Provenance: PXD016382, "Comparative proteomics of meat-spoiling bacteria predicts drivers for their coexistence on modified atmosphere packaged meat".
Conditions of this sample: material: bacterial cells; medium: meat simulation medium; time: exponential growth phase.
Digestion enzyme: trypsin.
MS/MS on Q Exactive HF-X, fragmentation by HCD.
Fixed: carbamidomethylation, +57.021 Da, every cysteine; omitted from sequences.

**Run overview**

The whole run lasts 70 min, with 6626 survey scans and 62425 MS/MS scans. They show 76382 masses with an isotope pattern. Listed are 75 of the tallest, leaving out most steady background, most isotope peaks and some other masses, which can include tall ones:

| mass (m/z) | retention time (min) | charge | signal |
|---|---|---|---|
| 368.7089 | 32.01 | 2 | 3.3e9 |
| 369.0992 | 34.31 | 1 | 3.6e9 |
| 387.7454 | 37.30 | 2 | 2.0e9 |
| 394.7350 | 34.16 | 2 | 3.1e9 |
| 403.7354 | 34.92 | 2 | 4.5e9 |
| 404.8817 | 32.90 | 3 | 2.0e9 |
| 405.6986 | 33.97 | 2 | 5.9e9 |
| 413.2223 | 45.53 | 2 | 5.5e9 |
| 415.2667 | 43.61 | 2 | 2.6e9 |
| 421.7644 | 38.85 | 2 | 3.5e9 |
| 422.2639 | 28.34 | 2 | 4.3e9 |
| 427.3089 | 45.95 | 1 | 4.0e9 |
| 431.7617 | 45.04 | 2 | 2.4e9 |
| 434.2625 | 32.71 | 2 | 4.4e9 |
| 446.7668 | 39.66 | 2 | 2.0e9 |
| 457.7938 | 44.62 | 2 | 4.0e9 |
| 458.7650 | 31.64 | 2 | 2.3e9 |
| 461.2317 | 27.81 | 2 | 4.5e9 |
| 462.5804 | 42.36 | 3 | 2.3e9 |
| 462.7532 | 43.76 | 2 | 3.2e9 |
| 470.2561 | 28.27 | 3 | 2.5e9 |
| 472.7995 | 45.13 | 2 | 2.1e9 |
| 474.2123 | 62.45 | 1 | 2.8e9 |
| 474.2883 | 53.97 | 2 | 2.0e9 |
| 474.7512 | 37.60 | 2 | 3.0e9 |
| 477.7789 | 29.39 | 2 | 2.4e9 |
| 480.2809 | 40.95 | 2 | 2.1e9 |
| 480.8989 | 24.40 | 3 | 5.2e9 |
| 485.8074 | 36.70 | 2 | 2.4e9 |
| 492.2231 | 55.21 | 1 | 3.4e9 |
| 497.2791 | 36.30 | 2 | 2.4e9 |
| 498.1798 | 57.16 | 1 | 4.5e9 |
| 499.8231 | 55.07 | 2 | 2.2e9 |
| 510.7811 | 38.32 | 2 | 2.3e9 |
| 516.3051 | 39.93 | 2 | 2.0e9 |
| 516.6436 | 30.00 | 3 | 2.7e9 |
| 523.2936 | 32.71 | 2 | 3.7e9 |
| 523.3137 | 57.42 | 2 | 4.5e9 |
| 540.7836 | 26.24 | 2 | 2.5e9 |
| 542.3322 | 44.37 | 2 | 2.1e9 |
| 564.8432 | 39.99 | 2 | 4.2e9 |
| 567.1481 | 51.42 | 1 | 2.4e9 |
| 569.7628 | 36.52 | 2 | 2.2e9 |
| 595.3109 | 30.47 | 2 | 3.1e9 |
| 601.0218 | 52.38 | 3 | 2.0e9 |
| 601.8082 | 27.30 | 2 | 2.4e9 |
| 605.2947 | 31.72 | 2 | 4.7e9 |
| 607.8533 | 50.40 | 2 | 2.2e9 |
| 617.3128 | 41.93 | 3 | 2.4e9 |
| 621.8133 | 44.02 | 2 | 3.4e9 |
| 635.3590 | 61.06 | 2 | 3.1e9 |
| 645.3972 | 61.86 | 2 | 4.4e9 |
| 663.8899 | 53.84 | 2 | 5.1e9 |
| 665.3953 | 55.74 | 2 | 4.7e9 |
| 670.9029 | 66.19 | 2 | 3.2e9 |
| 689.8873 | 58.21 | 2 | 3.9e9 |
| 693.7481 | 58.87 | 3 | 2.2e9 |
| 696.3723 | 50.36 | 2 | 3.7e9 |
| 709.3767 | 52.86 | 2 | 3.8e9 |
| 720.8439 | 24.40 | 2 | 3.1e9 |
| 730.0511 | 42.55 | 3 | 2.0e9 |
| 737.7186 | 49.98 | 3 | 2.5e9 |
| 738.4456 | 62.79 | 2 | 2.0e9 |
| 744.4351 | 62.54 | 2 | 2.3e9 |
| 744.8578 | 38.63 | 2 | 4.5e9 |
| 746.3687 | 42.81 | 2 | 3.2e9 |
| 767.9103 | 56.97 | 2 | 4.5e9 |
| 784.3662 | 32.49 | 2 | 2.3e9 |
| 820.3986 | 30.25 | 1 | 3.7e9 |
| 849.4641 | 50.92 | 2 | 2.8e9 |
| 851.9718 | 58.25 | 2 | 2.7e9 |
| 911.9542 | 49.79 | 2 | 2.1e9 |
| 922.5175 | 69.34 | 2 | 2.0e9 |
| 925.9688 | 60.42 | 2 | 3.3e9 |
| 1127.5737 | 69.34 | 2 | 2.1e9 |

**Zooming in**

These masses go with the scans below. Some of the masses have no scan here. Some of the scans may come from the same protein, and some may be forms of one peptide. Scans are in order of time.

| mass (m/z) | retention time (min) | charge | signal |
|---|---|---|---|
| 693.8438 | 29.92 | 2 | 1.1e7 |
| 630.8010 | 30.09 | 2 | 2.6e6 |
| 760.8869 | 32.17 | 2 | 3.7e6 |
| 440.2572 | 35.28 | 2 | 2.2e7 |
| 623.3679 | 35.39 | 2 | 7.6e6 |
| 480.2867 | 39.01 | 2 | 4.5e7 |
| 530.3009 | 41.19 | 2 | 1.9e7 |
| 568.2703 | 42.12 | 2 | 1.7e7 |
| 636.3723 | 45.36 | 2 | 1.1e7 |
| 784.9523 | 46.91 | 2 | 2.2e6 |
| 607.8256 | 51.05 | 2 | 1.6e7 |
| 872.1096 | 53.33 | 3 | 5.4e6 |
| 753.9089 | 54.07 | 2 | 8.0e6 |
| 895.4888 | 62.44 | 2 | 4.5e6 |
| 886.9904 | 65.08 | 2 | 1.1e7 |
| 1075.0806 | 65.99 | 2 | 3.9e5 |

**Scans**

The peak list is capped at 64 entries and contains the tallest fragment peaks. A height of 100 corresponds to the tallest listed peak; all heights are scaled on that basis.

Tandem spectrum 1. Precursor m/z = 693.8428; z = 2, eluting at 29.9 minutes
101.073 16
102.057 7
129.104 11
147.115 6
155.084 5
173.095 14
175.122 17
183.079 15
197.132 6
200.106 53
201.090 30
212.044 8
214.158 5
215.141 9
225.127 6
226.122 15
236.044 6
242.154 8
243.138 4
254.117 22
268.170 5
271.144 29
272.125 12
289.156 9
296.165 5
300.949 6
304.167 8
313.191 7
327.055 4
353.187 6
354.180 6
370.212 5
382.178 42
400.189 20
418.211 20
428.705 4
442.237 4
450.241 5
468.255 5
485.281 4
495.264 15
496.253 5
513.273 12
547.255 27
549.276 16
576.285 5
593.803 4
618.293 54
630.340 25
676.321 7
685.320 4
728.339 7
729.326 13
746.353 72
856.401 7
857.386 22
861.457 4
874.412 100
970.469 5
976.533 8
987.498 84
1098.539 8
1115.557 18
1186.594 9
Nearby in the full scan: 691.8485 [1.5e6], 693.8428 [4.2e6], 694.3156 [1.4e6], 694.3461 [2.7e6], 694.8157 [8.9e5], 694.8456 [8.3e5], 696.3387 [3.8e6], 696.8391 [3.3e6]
Likeliest peptide: EAAQLQQAENER (prob. 99%)
Source protein: NlpC/P60 family protein (RAK27_11620, A0AAW9K0P7)
Interpreted peaks: 101.073 is imm(Q), 102.057 is a1, 173.095 is a2, 175.122 is y1, 183.079 is b2-H2O, 200.106 is internal AQ, 201.090 is b2, 214.158 is internal QL-CO, 242.154 is internal QL, 254.117 is b3-H2O, 271.144 is internal AAQ, 272.125 is b3, 304.167 is y2, 313.191 is internal AQL, 370.212 is internal QLQ, 382.178 is b4-H2O, 400.189 is b4, 418.211 is y3, 428.705 is y7-H2O(2+), 485.281 is a5, 495.264 is b5-H2O, 496.253 is b5-NH3, 513.273 is b5, 547.255 is y4, 549.276 is y9-H2O(2+), 593.803 is y10(2+), 618.293 is y5, 728.339 is y6-H2O, 729.326 is y6-NH3, 746.353 is y6, 856.401 is y7-H2O, 857.386 is y7-NH3, 874.412 is y7, 970.469 is y8-NH3, 987.498 is y8, 1098.539 is y9-NH3, 1115.557 is y9, 1186.594 is y10

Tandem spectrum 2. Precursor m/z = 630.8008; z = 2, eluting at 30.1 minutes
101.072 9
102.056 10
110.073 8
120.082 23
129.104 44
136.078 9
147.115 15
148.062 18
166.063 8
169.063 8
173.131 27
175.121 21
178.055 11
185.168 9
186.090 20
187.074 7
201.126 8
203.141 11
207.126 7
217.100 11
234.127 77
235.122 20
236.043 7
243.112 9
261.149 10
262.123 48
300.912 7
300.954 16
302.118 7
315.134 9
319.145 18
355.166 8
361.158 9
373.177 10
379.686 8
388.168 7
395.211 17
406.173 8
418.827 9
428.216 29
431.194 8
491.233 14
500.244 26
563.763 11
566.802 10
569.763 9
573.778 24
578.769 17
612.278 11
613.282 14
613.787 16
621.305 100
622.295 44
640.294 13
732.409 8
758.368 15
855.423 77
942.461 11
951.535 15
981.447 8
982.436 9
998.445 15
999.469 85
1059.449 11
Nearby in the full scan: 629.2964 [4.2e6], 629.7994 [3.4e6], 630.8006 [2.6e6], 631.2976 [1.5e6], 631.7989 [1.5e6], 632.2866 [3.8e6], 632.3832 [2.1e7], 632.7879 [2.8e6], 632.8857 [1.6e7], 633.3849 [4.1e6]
Likeliest peptide: NFGSPHPEGYR (prob. 99%)
Source protein: acetyl-CoA carboxytransferase (RAK27_06100, A0AAW9JSG3)
Interpreted peaks: 102.056 is imm(E), 110.073 is imm(H), 120.082 is imm(F), 136.078 is imm(Y), 169.063 is internal EG-H2O, 175.121 is y1, 187.074 is internal EG, 207.126 is internal PH-CO, 234.127 is a2, 235.122 is internal PH, 262.123 is b2, 302.118 is b3-NH3, 319.145 is b3, 379.686 is y6(2+), 388.168 is b4-H2O, 395.211 is y3, 406.173 is b4, 428.216 is y7(2+), 491.233 is y9-H2O(2+), 500.244 is y9(2+), 573.778 is y10(2+), 621.305 is y5, 622.295 is precursor-NH3(2+), 640.294 is b6, 758.368 is y6, 855.423 is y7, 942.461 is y8, 982.436 is y9-NH3, 999.469 is y9

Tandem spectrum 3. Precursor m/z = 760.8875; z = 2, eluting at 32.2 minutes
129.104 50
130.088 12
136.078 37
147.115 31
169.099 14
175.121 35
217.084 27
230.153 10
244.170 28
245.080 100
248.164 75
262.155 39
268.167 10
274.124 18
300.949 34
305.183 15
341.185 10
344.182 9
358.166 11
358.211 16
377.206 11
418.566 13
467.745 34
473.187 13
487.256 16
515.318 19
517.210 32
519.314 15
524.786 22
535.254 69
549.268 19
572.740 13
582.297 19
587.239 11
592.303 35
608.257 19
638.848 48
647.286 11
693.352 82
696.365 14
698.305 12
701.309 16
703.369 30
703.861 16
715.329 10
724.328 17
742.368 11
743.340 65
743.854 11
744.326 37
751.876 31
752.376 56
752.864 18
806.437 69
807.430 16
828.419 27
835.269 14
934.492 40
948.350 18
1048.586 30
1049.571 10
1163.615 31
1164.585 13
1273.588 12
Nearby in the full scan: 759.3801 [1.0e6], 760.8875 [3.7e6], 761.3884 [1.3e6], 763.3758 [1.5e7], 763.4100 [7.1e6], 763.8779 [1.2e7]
Likeliest peptide: DELDNKITSQETK (prob. 99%)
Source protein: NlpC/P60 family protein (RAK27_11620, A0AAW9K0P7)
Interpreted peaks: 129.104 is y1-H2O, 130.088 is y1-NH3, 147.115 is y1, 217.084 is a2, 230.153 is y2-H2O, 245.080 is b2, 248.164 is y2, 358.166 is b3, 377.206 is y3, 473.187 is b4, 487.256 is y4-H2O, 524.786 is y9(2+), 582.297 is y10(2+), 587.239 is b5, 592.303 is y5, 638.848 is y11(2+), 693.352 is y6, 698.305 is b6-NH3, 703.369 is y12(2+), 715.329 is b6, 751.876 is precursor-H2O(2+), 752.376 is precursor-NH3(2+), 806.437 is y7, 828.419 is b7, 1048.586 is y9, 1163.615 is y10, 1273.588 is b11

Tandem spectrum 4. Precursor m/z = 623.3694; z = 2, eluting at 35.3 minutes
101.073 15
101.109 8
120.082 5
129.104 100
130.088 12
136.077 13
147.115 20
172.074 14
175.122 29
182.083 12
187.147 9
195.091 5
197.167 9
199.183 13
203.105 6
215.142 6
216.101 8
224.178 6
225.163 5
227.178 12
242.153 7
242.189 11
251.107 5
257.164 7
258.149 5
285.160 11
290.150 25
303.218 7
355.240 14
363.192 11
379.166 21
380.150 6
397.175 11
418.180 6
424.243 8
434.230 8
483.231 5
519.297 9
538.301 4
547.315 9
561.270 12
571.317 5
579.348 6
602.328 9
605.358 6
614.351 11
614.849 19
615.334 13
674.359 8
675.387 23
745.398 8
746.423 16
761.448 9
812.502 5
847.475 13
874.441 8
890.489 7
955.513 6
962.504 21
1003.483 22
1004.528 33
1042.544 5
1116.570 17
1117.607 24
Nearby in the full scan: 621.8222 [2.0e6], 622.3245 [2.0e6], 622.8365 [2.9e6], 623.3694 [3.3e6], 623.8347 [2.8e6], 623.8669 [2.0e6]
Likeliest peptide: KLNETILASEK (prob. 90%)
Source protein: NlpC/P60 family protein (RAK27_11620, A0AAW9K0P7)
Interpreted peaks: 101.109 is a1, 129.104 is y1-H2O, 130.088 is y1-NH3, 147.115 is y1, 224.178 is b2-H2O, 225.163 is b2-NH3, 242.189 is b2, 258.149 is y2-H2O, 363.192 is y3, 434.230 is y4, 547.315 is y5, 614.351 is precursor-H2O(2+), 614.849 is precursor-NH3(2+), 761.448 is y7, 812.502 is b7, 890.489 is y8, 1004.528 is y9

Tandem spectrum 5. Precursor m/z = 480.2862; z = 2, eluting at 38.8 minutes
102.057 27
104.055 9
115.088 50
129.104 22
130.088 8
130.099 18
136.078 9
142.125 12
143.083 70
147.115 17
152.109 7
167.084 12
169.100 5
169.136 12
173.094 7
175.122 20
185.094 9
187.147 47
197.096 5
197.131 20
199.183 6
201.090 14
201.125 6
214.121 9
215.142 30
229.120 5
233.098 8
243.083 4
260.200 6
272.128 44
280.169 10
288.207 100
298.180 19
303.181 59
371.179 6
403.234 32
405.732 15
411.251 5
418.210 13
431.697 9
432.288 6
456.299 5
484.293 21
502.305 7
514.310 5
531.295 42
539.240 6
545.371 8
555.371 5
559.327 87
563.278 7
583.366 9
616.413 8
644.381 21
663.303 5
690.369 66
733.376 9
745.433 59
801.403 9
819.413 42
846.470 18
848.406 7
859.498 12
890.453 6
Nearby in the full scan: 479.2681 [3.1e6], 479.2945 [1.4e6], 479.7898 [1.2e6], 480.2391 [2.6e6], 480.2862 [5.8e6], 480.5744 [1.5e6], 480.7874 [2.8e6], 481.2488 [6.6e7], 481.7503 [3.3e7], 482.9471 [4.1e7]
Likeliest peptide: LTTIIDQR (prob. 99%)
Source protein: NlpC/P60 family protein (RAK27_11620, A0AAW9K0P7)
Interpreted peaks: 175.122 is y1, 187.147 is a2, 197.131 is b2-H2O, 215.142 is b2, 298.180 is b3-H2O, 303.181 is y2, 418.210 is y3, 531.295 is y4, 644.381 is y5, 745.433 is y6

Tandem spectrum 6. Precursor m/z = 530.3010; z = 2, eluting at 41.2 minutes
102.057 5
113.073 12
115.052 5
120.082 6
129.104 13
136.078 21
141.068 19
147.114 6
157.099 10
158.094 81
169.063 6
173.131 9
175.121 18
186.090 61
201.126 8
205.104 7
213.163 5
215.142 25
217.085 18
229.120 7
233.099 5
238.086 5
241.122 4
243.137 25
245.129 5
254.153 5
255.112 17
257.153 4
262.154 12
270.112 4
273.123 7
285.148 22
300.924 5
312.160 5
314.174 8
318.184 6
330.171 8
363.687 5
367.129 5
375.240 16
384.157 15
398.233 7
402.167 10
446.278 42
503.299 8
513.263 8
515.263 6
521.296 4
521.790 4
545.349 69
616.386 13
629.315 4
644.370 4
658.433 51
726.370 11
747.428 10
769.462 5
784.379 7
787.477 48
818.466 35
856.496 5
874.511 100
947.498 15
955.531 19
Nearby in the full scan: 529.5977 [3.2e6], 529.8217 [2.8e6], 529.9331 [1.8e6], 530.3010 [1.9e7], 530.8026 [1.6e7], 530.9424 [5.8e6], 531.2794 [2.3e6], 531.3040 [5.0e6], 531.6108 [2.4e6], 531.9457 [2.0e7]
Likeliest peptide: NASEIVALSR (prob. 99%)
Source protein: acetyl-CoA carboxytransferase (RAK27_06100, A0AAW9JSG3)
Interpreted peaks: 102.057 is imm(E), 158.094 is a2, 169.063 is b2-NH3, 173.131 is internal LS-CO, 175.121 is y1, 186.090 is b2, 201.126 is internal LS, 213.163 is internal IV, 217.085 is internal SE, 245.129 is a3, 255.112 is b3-H2O, 262.154 is y2, 273.123 is b3, 312.160 is internal SEI-H2O, 330.171 is internal SEI, 375.240 is y3, 384.157 is b4-H2O, 402.167 is b4, 446.278 is y4, 521.296 is precursor-H2O(2+), 521.790 is precursor-NH3(2+), 545.349 is y5, 658.433 is y6, 769.462 is y7-H2O, 787.477 is y7, 856.496 is y8-H2O, 874.511 is y8
Likely also present: IEAMIQTVR, charge 2, m/z 530.80; its peaks: 243.137 is b2, 314.174 is b3, 503.299 is y4, 616.386 is y5, 747.428 is y6, 818.466 is y7

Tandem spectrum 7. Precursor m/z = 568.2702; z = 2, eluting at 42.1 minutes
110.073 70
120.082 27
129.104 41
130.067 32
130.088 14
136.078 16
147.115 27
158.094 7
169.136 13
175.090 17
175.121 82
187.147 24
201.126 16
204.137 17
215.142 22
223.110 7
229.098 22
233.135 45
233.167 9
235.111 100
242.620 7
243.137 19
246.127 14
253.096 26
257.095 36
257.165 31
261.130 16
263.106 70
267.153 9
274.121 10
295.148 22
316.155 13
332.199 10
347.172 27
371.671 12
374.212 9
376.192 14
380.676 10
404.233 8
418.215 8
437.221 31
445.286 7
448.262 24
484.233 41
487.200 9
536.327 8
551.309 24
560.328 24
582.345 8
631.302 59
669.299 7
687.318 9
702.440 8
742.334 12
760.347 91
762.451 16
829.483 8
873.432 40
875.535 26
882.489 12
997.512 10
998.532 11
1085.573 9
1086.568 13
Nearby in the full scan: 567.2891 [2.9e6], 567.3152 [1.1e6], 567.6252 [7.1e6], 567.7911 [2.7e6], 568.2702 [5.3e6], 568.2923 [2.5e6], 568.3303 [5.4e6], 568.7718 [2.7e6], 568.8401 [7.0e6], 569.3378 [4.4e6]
Likeliest peptide: DFIEFHGDR (prob. 99%)
Source protein: acetyl-CoA carboxytransferase (RAK27_06100, A0AAW9JSG3)
Interpreted peaks: 110.073 is imm(H), 120.082 is imm(F), 158.094 is y1-NH3, 175.121 is y1, 215.142 is internal IE-CO, 235.111 is a2, 242.620 is y4(2+), 243.137 is internal IE, 263.106 is b2, 316.155 is y5(2+), 347.172 is y3, 371.671 is y6-H2O(2+), 376.192 is b3, 380.676 is y6(2+), 437.221 is y7(2+), 484.233 is y4, 631.302 is y5, 742.334 is y6-H2O, 760.347 is y6, 873.432 is y7
Likely also present: HDYALSPFGK, charge 2, m/z 567.79; its peaks: 147.115 is y1, 204.137 is y2, 253.096 is b2, 448.262 is y4, 487.200 is b4, 687.318 is b6, 882.489 is y8, 997.512 is y9

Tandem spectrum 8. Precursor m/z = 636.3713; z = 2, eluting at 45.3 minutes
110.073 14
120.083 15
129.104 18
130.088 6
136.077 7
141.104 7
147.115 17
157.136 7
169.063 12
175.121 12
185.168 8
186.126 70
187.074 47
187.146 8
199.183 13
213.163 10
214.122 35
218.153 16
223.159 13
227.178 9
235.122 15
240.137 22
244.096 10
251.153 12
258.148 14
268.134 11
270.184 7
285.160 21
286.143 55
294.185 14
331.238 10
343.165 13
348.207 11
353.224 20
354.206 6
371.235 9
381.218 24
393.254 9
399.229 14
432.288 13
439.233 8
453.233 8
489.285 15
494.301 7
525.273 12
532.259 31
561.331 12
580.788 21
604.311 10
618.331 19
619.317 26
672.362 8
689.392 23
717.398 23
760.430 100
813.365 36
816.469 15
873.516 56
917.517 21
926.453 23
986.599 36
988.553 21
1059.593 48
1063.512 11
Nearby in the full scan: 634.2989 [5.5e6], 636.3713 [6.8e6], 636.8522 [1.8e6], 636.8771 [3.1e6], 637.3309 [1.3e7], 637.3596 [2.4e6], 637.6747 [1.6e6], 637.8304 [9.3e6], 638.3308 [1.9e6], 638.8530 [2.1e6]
Likeliest peptide: EGVLLAQETIAK (prob. 99%)
Source protein: acetyl-CoA carboxytransferase (RAK27_06100, A0AAW9JSG3)
Interpreted peaks: 129.104 is y1-H2O, 130.088 is y1-NH3, 147.115 is y1, 169.063 is b2-H2O, 187.074 is b2, 218.153 is y2, 258.148 is a3, 268.134 is b3-H2O, 270.184 is internal GVL, 286.143 is b3, 331.238 is y3, 371.235 is a4, 381.218 is b4-H2O, 399.229 is b4, 432.288 is y4, 494.301 is b5-H2O, 561.331 is y5, 672.362 is y6-NH3, 689.392 is y6, 760.430 is y7, 873.516 is y8, 986.599 is y9
Likely also present: IPHISTGDMFR, charge 2, m/z 637.33; its peaks: 175.121 is y1, 348.207 is b3, 453.233 is y3, 813.365 is y7, 926.453 is y8, 1063.512 is y9

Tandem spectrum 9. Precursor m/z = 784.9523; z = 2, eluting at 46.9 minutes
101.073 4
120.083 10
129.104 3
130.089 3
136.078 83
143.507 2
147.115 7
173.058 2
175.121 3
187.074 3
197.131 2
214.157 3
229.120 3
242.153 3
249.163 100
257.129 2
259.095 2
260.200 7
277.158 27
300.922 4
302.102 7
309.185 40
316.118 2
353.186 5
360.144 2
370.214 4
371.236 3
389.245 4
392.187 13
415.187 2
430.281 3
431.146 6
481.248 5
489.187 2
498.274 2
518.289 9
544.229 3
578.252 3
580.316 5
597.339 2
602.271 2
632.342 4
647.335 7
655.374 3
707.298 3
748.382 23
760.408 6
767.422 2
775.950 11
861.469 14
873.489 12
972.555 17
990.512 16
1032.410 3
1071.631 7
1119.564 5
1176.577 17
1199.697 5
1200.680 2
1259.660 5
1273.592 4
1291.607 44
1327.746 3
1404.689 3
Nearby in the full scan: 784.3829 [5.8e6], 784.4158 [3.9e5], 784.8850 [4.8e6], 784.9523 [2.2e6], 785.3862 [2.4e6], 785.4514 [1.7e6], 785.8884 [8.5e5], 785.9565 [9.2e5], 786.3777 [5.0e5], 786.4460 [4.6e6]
Likeliest peptide: QLQQVVLQSDLAAR (prob. 99%)
Source protein: NlpC/P60 family protein (RAK27_11620, A0AAW9K0P7)
Interpreted peaks: 101.073 is a1, 175.121 is y1, 214.157 is a2, 242.153 is b2, 353.186 is b3-NH3, 370.214 is b3, 430.281 is y4, 481.248 is b4-NH3, 498.274 is b4, 580.316 is b5-NH3, 597.339 is b5, 632.342 is y6, 655.374 is y12-H2O(2+), 760.408 is y7, 775.950 is precursor-H2O(2+), 873.489 is y8, 972.555 is y9, 1071.631 is y10, 1199.697 is y11, 1327.746 is y12
Likely also present: YLDGEEITEEELK, charge 2, m/z 784.38; its peaks: 147.115 is y1, 260.200 is y2, 277.158 is b2, 389.245 is y3, 392.187 is b3, 518.289 is y4, 578.252 is b5, 647.335 is y5, 707.298 is b6, 748.382 is y6, 861.469 is y7, 990.512 is y8, 1119.564 is y9, 1176.577 is y10, 1291.607 is y11, 1404.689 is y12

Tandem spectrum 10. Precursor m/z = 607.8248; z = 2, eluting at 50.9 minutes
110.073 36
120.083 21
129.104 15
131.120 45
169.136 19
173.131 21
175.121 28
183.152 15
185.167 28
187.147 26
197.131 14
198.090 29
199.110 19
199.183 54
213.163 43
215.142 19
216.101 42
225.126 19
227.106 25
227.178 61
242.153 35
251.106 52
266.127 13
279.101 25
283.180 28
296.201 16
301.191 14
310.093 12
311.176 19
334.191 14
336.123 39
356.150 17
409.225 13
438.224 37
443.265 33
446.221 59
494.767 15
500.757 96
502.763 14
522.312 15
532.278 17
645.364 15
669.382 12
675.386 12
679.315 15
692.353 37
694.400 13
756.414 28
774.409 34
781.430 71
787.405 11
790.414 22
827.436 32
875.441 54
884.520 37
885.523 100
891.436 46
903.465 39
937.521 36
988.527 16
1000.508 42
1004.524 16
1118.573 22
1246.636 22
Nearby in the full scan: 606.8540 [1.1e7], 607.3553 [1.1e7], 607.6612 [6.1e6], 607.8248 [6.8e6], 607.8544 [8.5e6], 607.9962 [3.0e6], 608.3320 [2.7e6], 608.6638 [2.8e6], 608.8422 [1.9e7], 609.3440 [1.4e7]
Likeliest peptide: LTPEELIEDR (prob. 99%)
Source protein: acetyl-CoA carboxytransferase (RAK27_06100, A0AAW9JSG3)
Interpreted peaks: 175.121 is y1, 187.147 is a2, 197.131 is b2-H2O, 215.142 is b2, 500.757 is y8(2+), 532.278 is y4, 645.364 is y5, 774.409 is y6, 1000.508 is y8

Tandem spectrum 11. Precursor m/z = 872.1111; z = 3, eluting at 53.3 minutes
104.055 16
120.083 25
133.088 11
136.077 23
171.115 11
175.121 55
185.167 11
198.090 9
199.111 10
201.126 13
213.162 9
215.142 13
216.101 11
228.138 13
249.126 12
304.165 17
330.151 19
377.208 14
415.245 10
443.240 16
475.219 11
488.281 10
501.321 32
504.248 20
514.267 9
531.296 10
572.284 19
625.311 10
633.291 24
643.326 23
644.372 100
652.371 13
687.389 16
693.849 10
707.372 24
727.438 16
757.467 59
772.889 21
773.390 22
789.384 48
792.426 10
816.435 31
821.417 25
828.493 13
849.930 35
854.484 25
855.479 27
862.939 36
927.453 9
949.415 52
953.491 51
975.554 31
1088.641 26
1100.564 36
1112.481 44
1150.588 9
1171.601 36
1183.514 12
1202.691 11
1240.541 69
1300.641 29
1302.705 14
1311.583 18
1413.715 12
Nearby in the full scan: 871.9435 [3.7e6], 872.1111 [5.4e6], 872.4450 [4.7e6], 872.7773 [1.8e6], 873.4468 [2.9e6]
Likeliest peptide: FNRPIVTFINTAGAYCGVEAEER (prob. 99%)
Source protein: acetyl-CoA carboxytransferase (RAK27_06100, A0AAW9JSG3)
Interpreted peaks: 120.083 is imm(F), 136.077 is imm(Y), 175.121 is y1, 304.165 is y2, 488.281 is b8(2+), 504.248 is y4, 633.291 is y5, 652.371 is b11(2+), 727.438 is b6, 789.384 is y7, 949.415 is y8, 975.554 is b8, 1088.641 is b9, 1112.481 is y9, 1183.514 is y10, 1202.691 is b10, 1240.541 is y11, 1311.583 is y12
Likely also present: TPMLEAFHEADNVLR, charge 2, m/z 871.94; its peaks: 199.111 is b2, 330.151 is b3, 443.240 is b4, 501.321 is y4, 572.284 is b5, 687.389 is y6, 816.435 is y7, 927.453 is b8, 953.491 is y8, 1100.564 is y9, 1171.601 is y10, 1300.641 is y11

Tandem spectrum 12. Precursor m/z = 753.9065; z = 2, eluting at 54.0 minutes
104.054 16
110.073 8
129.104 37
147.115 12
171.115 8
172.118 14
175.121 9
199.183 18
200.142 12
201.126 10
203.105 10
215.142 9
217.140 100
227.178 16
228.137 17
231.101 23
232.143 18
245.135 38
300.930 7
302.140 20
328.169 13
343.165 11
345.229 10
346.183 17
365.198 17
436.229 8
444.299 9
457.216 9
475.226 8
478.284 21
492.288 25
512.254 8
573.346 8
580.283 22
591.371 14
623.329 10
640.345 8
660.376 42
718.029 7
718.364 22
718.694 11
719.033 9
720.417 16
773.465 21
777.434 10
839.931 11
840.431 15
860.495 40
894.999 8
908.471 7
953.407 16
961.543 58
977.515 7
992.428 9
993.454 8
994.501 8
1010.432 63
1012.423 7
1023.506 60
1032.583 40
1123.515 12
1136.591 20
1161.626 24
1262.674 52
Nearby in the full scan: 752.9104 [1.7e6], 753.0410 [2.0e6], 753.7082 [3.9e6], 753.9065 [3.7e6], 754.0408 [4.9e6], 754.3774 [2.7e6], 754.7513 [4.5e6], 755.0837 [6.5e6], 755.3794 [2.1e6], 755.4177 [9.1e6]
Likeliest peptide: MITEATSISEVLGR (prob. 99%)
Source protein: NlpC/P60 family protein (RAK27_11620, A0AAW9K0P7)
Interpreted peaks: 104.054 is imm(M), 171.115 is internal LG, 175.121 is y1, 201.126 is internal SI, 203.105 is internal TE-CO, 215.142 is internal IT, 217.140 is a2, 231.101 is internal TE, 232.143 is y2, 245.135 is b2, 302.140 is internal TEA, 345.229 is y3, 346.183 is b3, 444.299 is y4, 457.216 is b4-H2O, 475.226 is b4, 573.346 is y5, 623.329 is y12-NH3(2+), 660.376 is y6, 773.465 is y7, 860.495 is y8, 961.543 is y9, 1032.583 is y10, 1161.626 is y11, 1262.674 is y12

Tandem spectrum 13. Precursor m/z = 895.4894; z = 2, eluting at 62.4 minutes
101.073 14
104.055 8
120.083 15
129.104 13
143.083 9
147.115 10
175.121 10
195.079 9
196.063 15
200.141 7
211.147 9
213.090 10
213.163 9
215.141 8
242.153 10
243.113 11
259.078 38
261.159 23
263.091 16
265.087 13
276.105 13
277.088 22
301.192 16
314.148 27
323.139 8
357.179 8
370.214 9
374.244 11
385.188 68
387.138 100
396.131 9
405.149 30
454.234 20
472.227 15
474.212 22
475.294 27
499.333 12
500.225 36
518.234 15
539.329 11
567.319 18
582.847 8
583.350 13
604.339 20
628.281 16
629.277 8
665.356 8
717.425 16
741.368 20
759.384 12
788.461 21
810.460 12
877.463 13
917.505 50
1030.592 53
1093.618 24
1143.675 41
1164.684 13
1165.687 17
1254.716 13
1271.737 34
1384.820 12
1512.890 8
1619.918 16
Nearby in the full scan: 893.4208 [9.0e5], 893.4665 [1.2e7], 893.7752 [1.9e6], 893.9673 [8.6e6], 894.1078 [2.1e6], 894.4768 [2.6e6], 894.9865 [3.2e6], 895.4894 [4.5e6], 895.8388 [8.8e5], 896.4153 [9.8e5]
Likeliest peptide: EM[Oxidation]QLQLIEALETLNK as its M+1 isotope (prob. 99%)
Source protein: acetyl-CoA carboxytransferase (RAK27_06100, A0AAW9JSG3)
Interpreted peaks: 101.073 is imm(Q), 104.055 is imm(M), 129.104 is y1-H2O, 147.115 is y1, 213.090 is b2-CH4SO, 215.141 is internal TL, 242.153 is internal QL, 259.078 is b2-H2O, 261.159 is y2, 276.105 is internal M[Oxidation]Q, 277.088 is b2, 370.214 is internal QLQ, 374.244 is y3, 387.138 is b3-H2O, 405.149 is b3, 454.234 is b4-CH4SO, 475.294 is y4, 500.225 is b4-H2O, 518.234 is b4, 604.339 is y5, 628.281 is b5-H2O, 717.425 is y6, 741.368 is b6-H2O, 759.384 is b6, 788.461 is y7, 917.505 is y8, 1030.592 is y9, 1143.675 is y10, 1254.716 is y11-NH3, 1271.737 is y11, 1384.820 is y12, 1512.890 is y13

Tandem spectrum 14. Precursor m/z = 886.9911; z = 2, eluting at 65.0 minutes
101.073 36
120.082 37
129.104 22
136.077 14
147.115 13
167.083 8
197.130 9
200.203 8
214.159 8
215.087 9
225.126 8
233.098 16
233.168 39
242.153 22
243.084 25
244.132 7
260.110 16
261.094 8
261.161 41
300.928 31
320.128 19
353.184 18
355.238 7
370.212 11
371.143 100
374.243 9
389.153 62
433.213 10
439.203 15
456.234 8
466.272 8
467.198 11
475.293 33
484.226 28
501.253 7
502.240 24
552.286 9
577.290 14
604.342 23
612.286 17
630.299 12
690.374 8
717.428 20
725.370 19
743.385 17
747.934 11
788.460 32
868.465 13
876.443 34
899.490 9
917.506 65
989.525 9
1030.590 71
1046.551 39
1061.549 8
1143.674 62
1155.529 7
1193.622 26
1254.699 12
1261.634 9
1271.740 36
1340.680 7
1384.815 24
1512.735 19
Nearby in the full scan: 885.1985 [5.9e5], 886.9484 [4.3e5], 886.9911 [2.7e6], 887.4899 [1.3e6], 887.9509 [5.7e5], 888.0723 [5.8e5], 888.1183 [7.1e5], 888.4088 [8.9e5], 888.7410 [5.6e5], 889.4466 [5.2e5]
Likeliest peptide: EMQLQLIEALETLNK (prob. 99%)
Source protein: acetyl-CoA carboxytransferase (RAK27_06100, A0AAW9JSG3)
Interpreted peaks: 101.073 is imm(Q), 129.104 is y1-H2O, 147.115 is y1, 214.159 is internal QL-CO, 233.098 is a2, 242.153 is internal QL, 243.084 is b2-H2O, 244.132 is y2-NH3, 260.110 is internal MQ, 261.094 is b2, 261.161 is y2, 355.238 is internal LQL, 370.212 is internal QLQ, 371.143 is b3-H2O, 374.243 is y3, 389.153 is b3, 475.293 is y4, 484.226 is b4-H2O, 501.253 is internal MQLQ, 502.240 is b4, 604.342 is y5, 612.286 is b5-H2O, 630.299 is b5, 717.428 is y6, 725.370 is b6-H2O, 743.385 is b6, 747.934 is y13-H2O(2+), 788.460 is y7, 899.490 is y8-H2O, 917.506 is y8, 1030.590 is y9, 1143.674 is y10, 1254.699 is y11-NH3, 1271.740 is y11, 1384.815 is y12
Likely also present: IFGDFFGLGEISDVEK, charge 2, m/z 886.95; its peaks: 433.213 is b4, 577.290 is y5, 690.374 is y6, 876.443 is y8, 989.525 is y9, 1046.551 is y10, 1193.622 is y11, 1512.735 is y14

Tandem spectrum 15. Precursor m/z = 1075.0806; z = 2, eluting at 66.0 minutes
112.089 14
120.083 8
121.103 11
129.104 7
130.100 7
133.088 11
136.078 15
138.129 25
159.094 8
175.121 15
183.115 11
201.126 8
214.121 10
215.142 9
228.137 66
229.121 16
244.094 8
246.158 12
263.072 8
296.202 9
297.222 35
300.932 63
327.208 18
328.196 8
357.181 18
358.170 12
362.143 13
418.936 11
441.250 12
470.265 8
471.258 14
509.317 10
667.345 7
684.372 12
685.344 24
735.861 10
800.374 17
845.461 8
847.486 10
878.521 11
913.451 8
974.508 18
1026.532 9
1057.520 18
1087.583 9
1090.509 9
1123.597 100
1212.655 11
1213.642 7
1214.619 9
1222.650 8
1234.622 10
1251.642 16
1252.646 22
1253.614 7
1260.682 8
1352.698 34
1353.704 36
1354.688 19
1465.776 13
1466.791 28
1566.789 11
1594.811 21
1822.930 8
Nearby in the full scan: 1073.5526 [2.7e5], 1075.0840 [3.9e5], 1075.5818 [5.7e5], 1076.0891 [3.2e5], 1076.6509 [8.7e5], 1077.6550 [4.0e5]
Likeliest peptide: no reliable match

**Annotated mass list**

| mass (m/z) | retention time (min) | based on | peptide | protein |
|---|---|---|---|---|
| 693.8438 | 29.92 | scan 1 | EAAQLQQAENER | NlpC/P60 family protein (A0AAW9K0P7) |
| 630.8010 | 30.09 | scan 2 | NFGSPHPEGYR | acetyl-CoA carboxytransferase (A0AAW9JSG3) |
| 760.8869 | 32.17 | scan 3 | DELDNKITSQETK | NlpC/P60 family protein (A0AAW9K0P7) |
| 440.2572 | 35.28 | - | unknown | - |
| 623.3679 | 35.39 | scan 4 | KLNETILASEK | NlpC/P60 family protein (A0AAW9K0P7) |
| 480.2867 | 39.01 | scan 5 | LTTIIDQR | NlpC/P60 family protein (A0AAW9K0P7) |
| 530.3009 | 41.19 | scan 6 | NASEIVALSR | acetyl-CoA carboxytransferase (A0AAW9JSG3) |
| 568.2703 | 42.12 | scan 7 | DFIEFHGDR | acetyl-CoA carboxytransferase (A0AAW9JSG3) |
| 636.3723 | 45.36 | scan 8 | EGVLLAQETIAK | acetyl-CoA carboxytransferase (A0AAW9JSG3) |
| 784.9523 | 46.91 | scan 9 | QLQQVVLQSDLAAR | NlpC/P60 family protein (A0AAW9K0P7) |
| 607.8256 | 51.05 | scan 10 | LTPEELIEDR | acetyl-CoA carboxytransferase (A0AAW9JSG3) |
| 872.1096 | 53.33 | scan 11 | FNRPIVTFINTAGAYCGVEAEER | acetyl-CoA carboxytransferase (A0AAW9JSG3) |
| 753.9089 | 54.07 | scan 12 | MITEATSISEVLGR | NlpC/P60 family protein (A0AAW9K0P7) |
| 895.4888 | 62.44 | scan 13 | EM[Oxidation]QLQLIEALETLNK as its M+1 isotope | acetyl-CoA carboxytransferase (A0AAW9JSG3) |
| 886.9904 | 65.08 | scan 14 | EMQLQLIEALETLNK | acetyl-CoA carboxytransferase (A0AAW9JSG3) |
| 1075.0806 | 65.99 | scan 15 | unknown | - |

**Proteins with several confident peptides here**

- Scans 1, 3, 4, 5, 9 and 12: 6 peptides of NlpC/P60 family protein (RAK27_11620, A0AAW9K0P7). These scans cover residues 28-40, 93-100, 123-136, 174-184, 193-206 and 222-233 of its 431 residues.
- Scans 2, 6, 7, 8, 10, 11, 13 and 14: 7 peptides of acetyl-CoA carboxytransferase (RAK27_06100, A0AAW9JSG3). These scans cover residues 6-15, 32-40, 78-88, 100-122 and 220-256 of its 263 residues.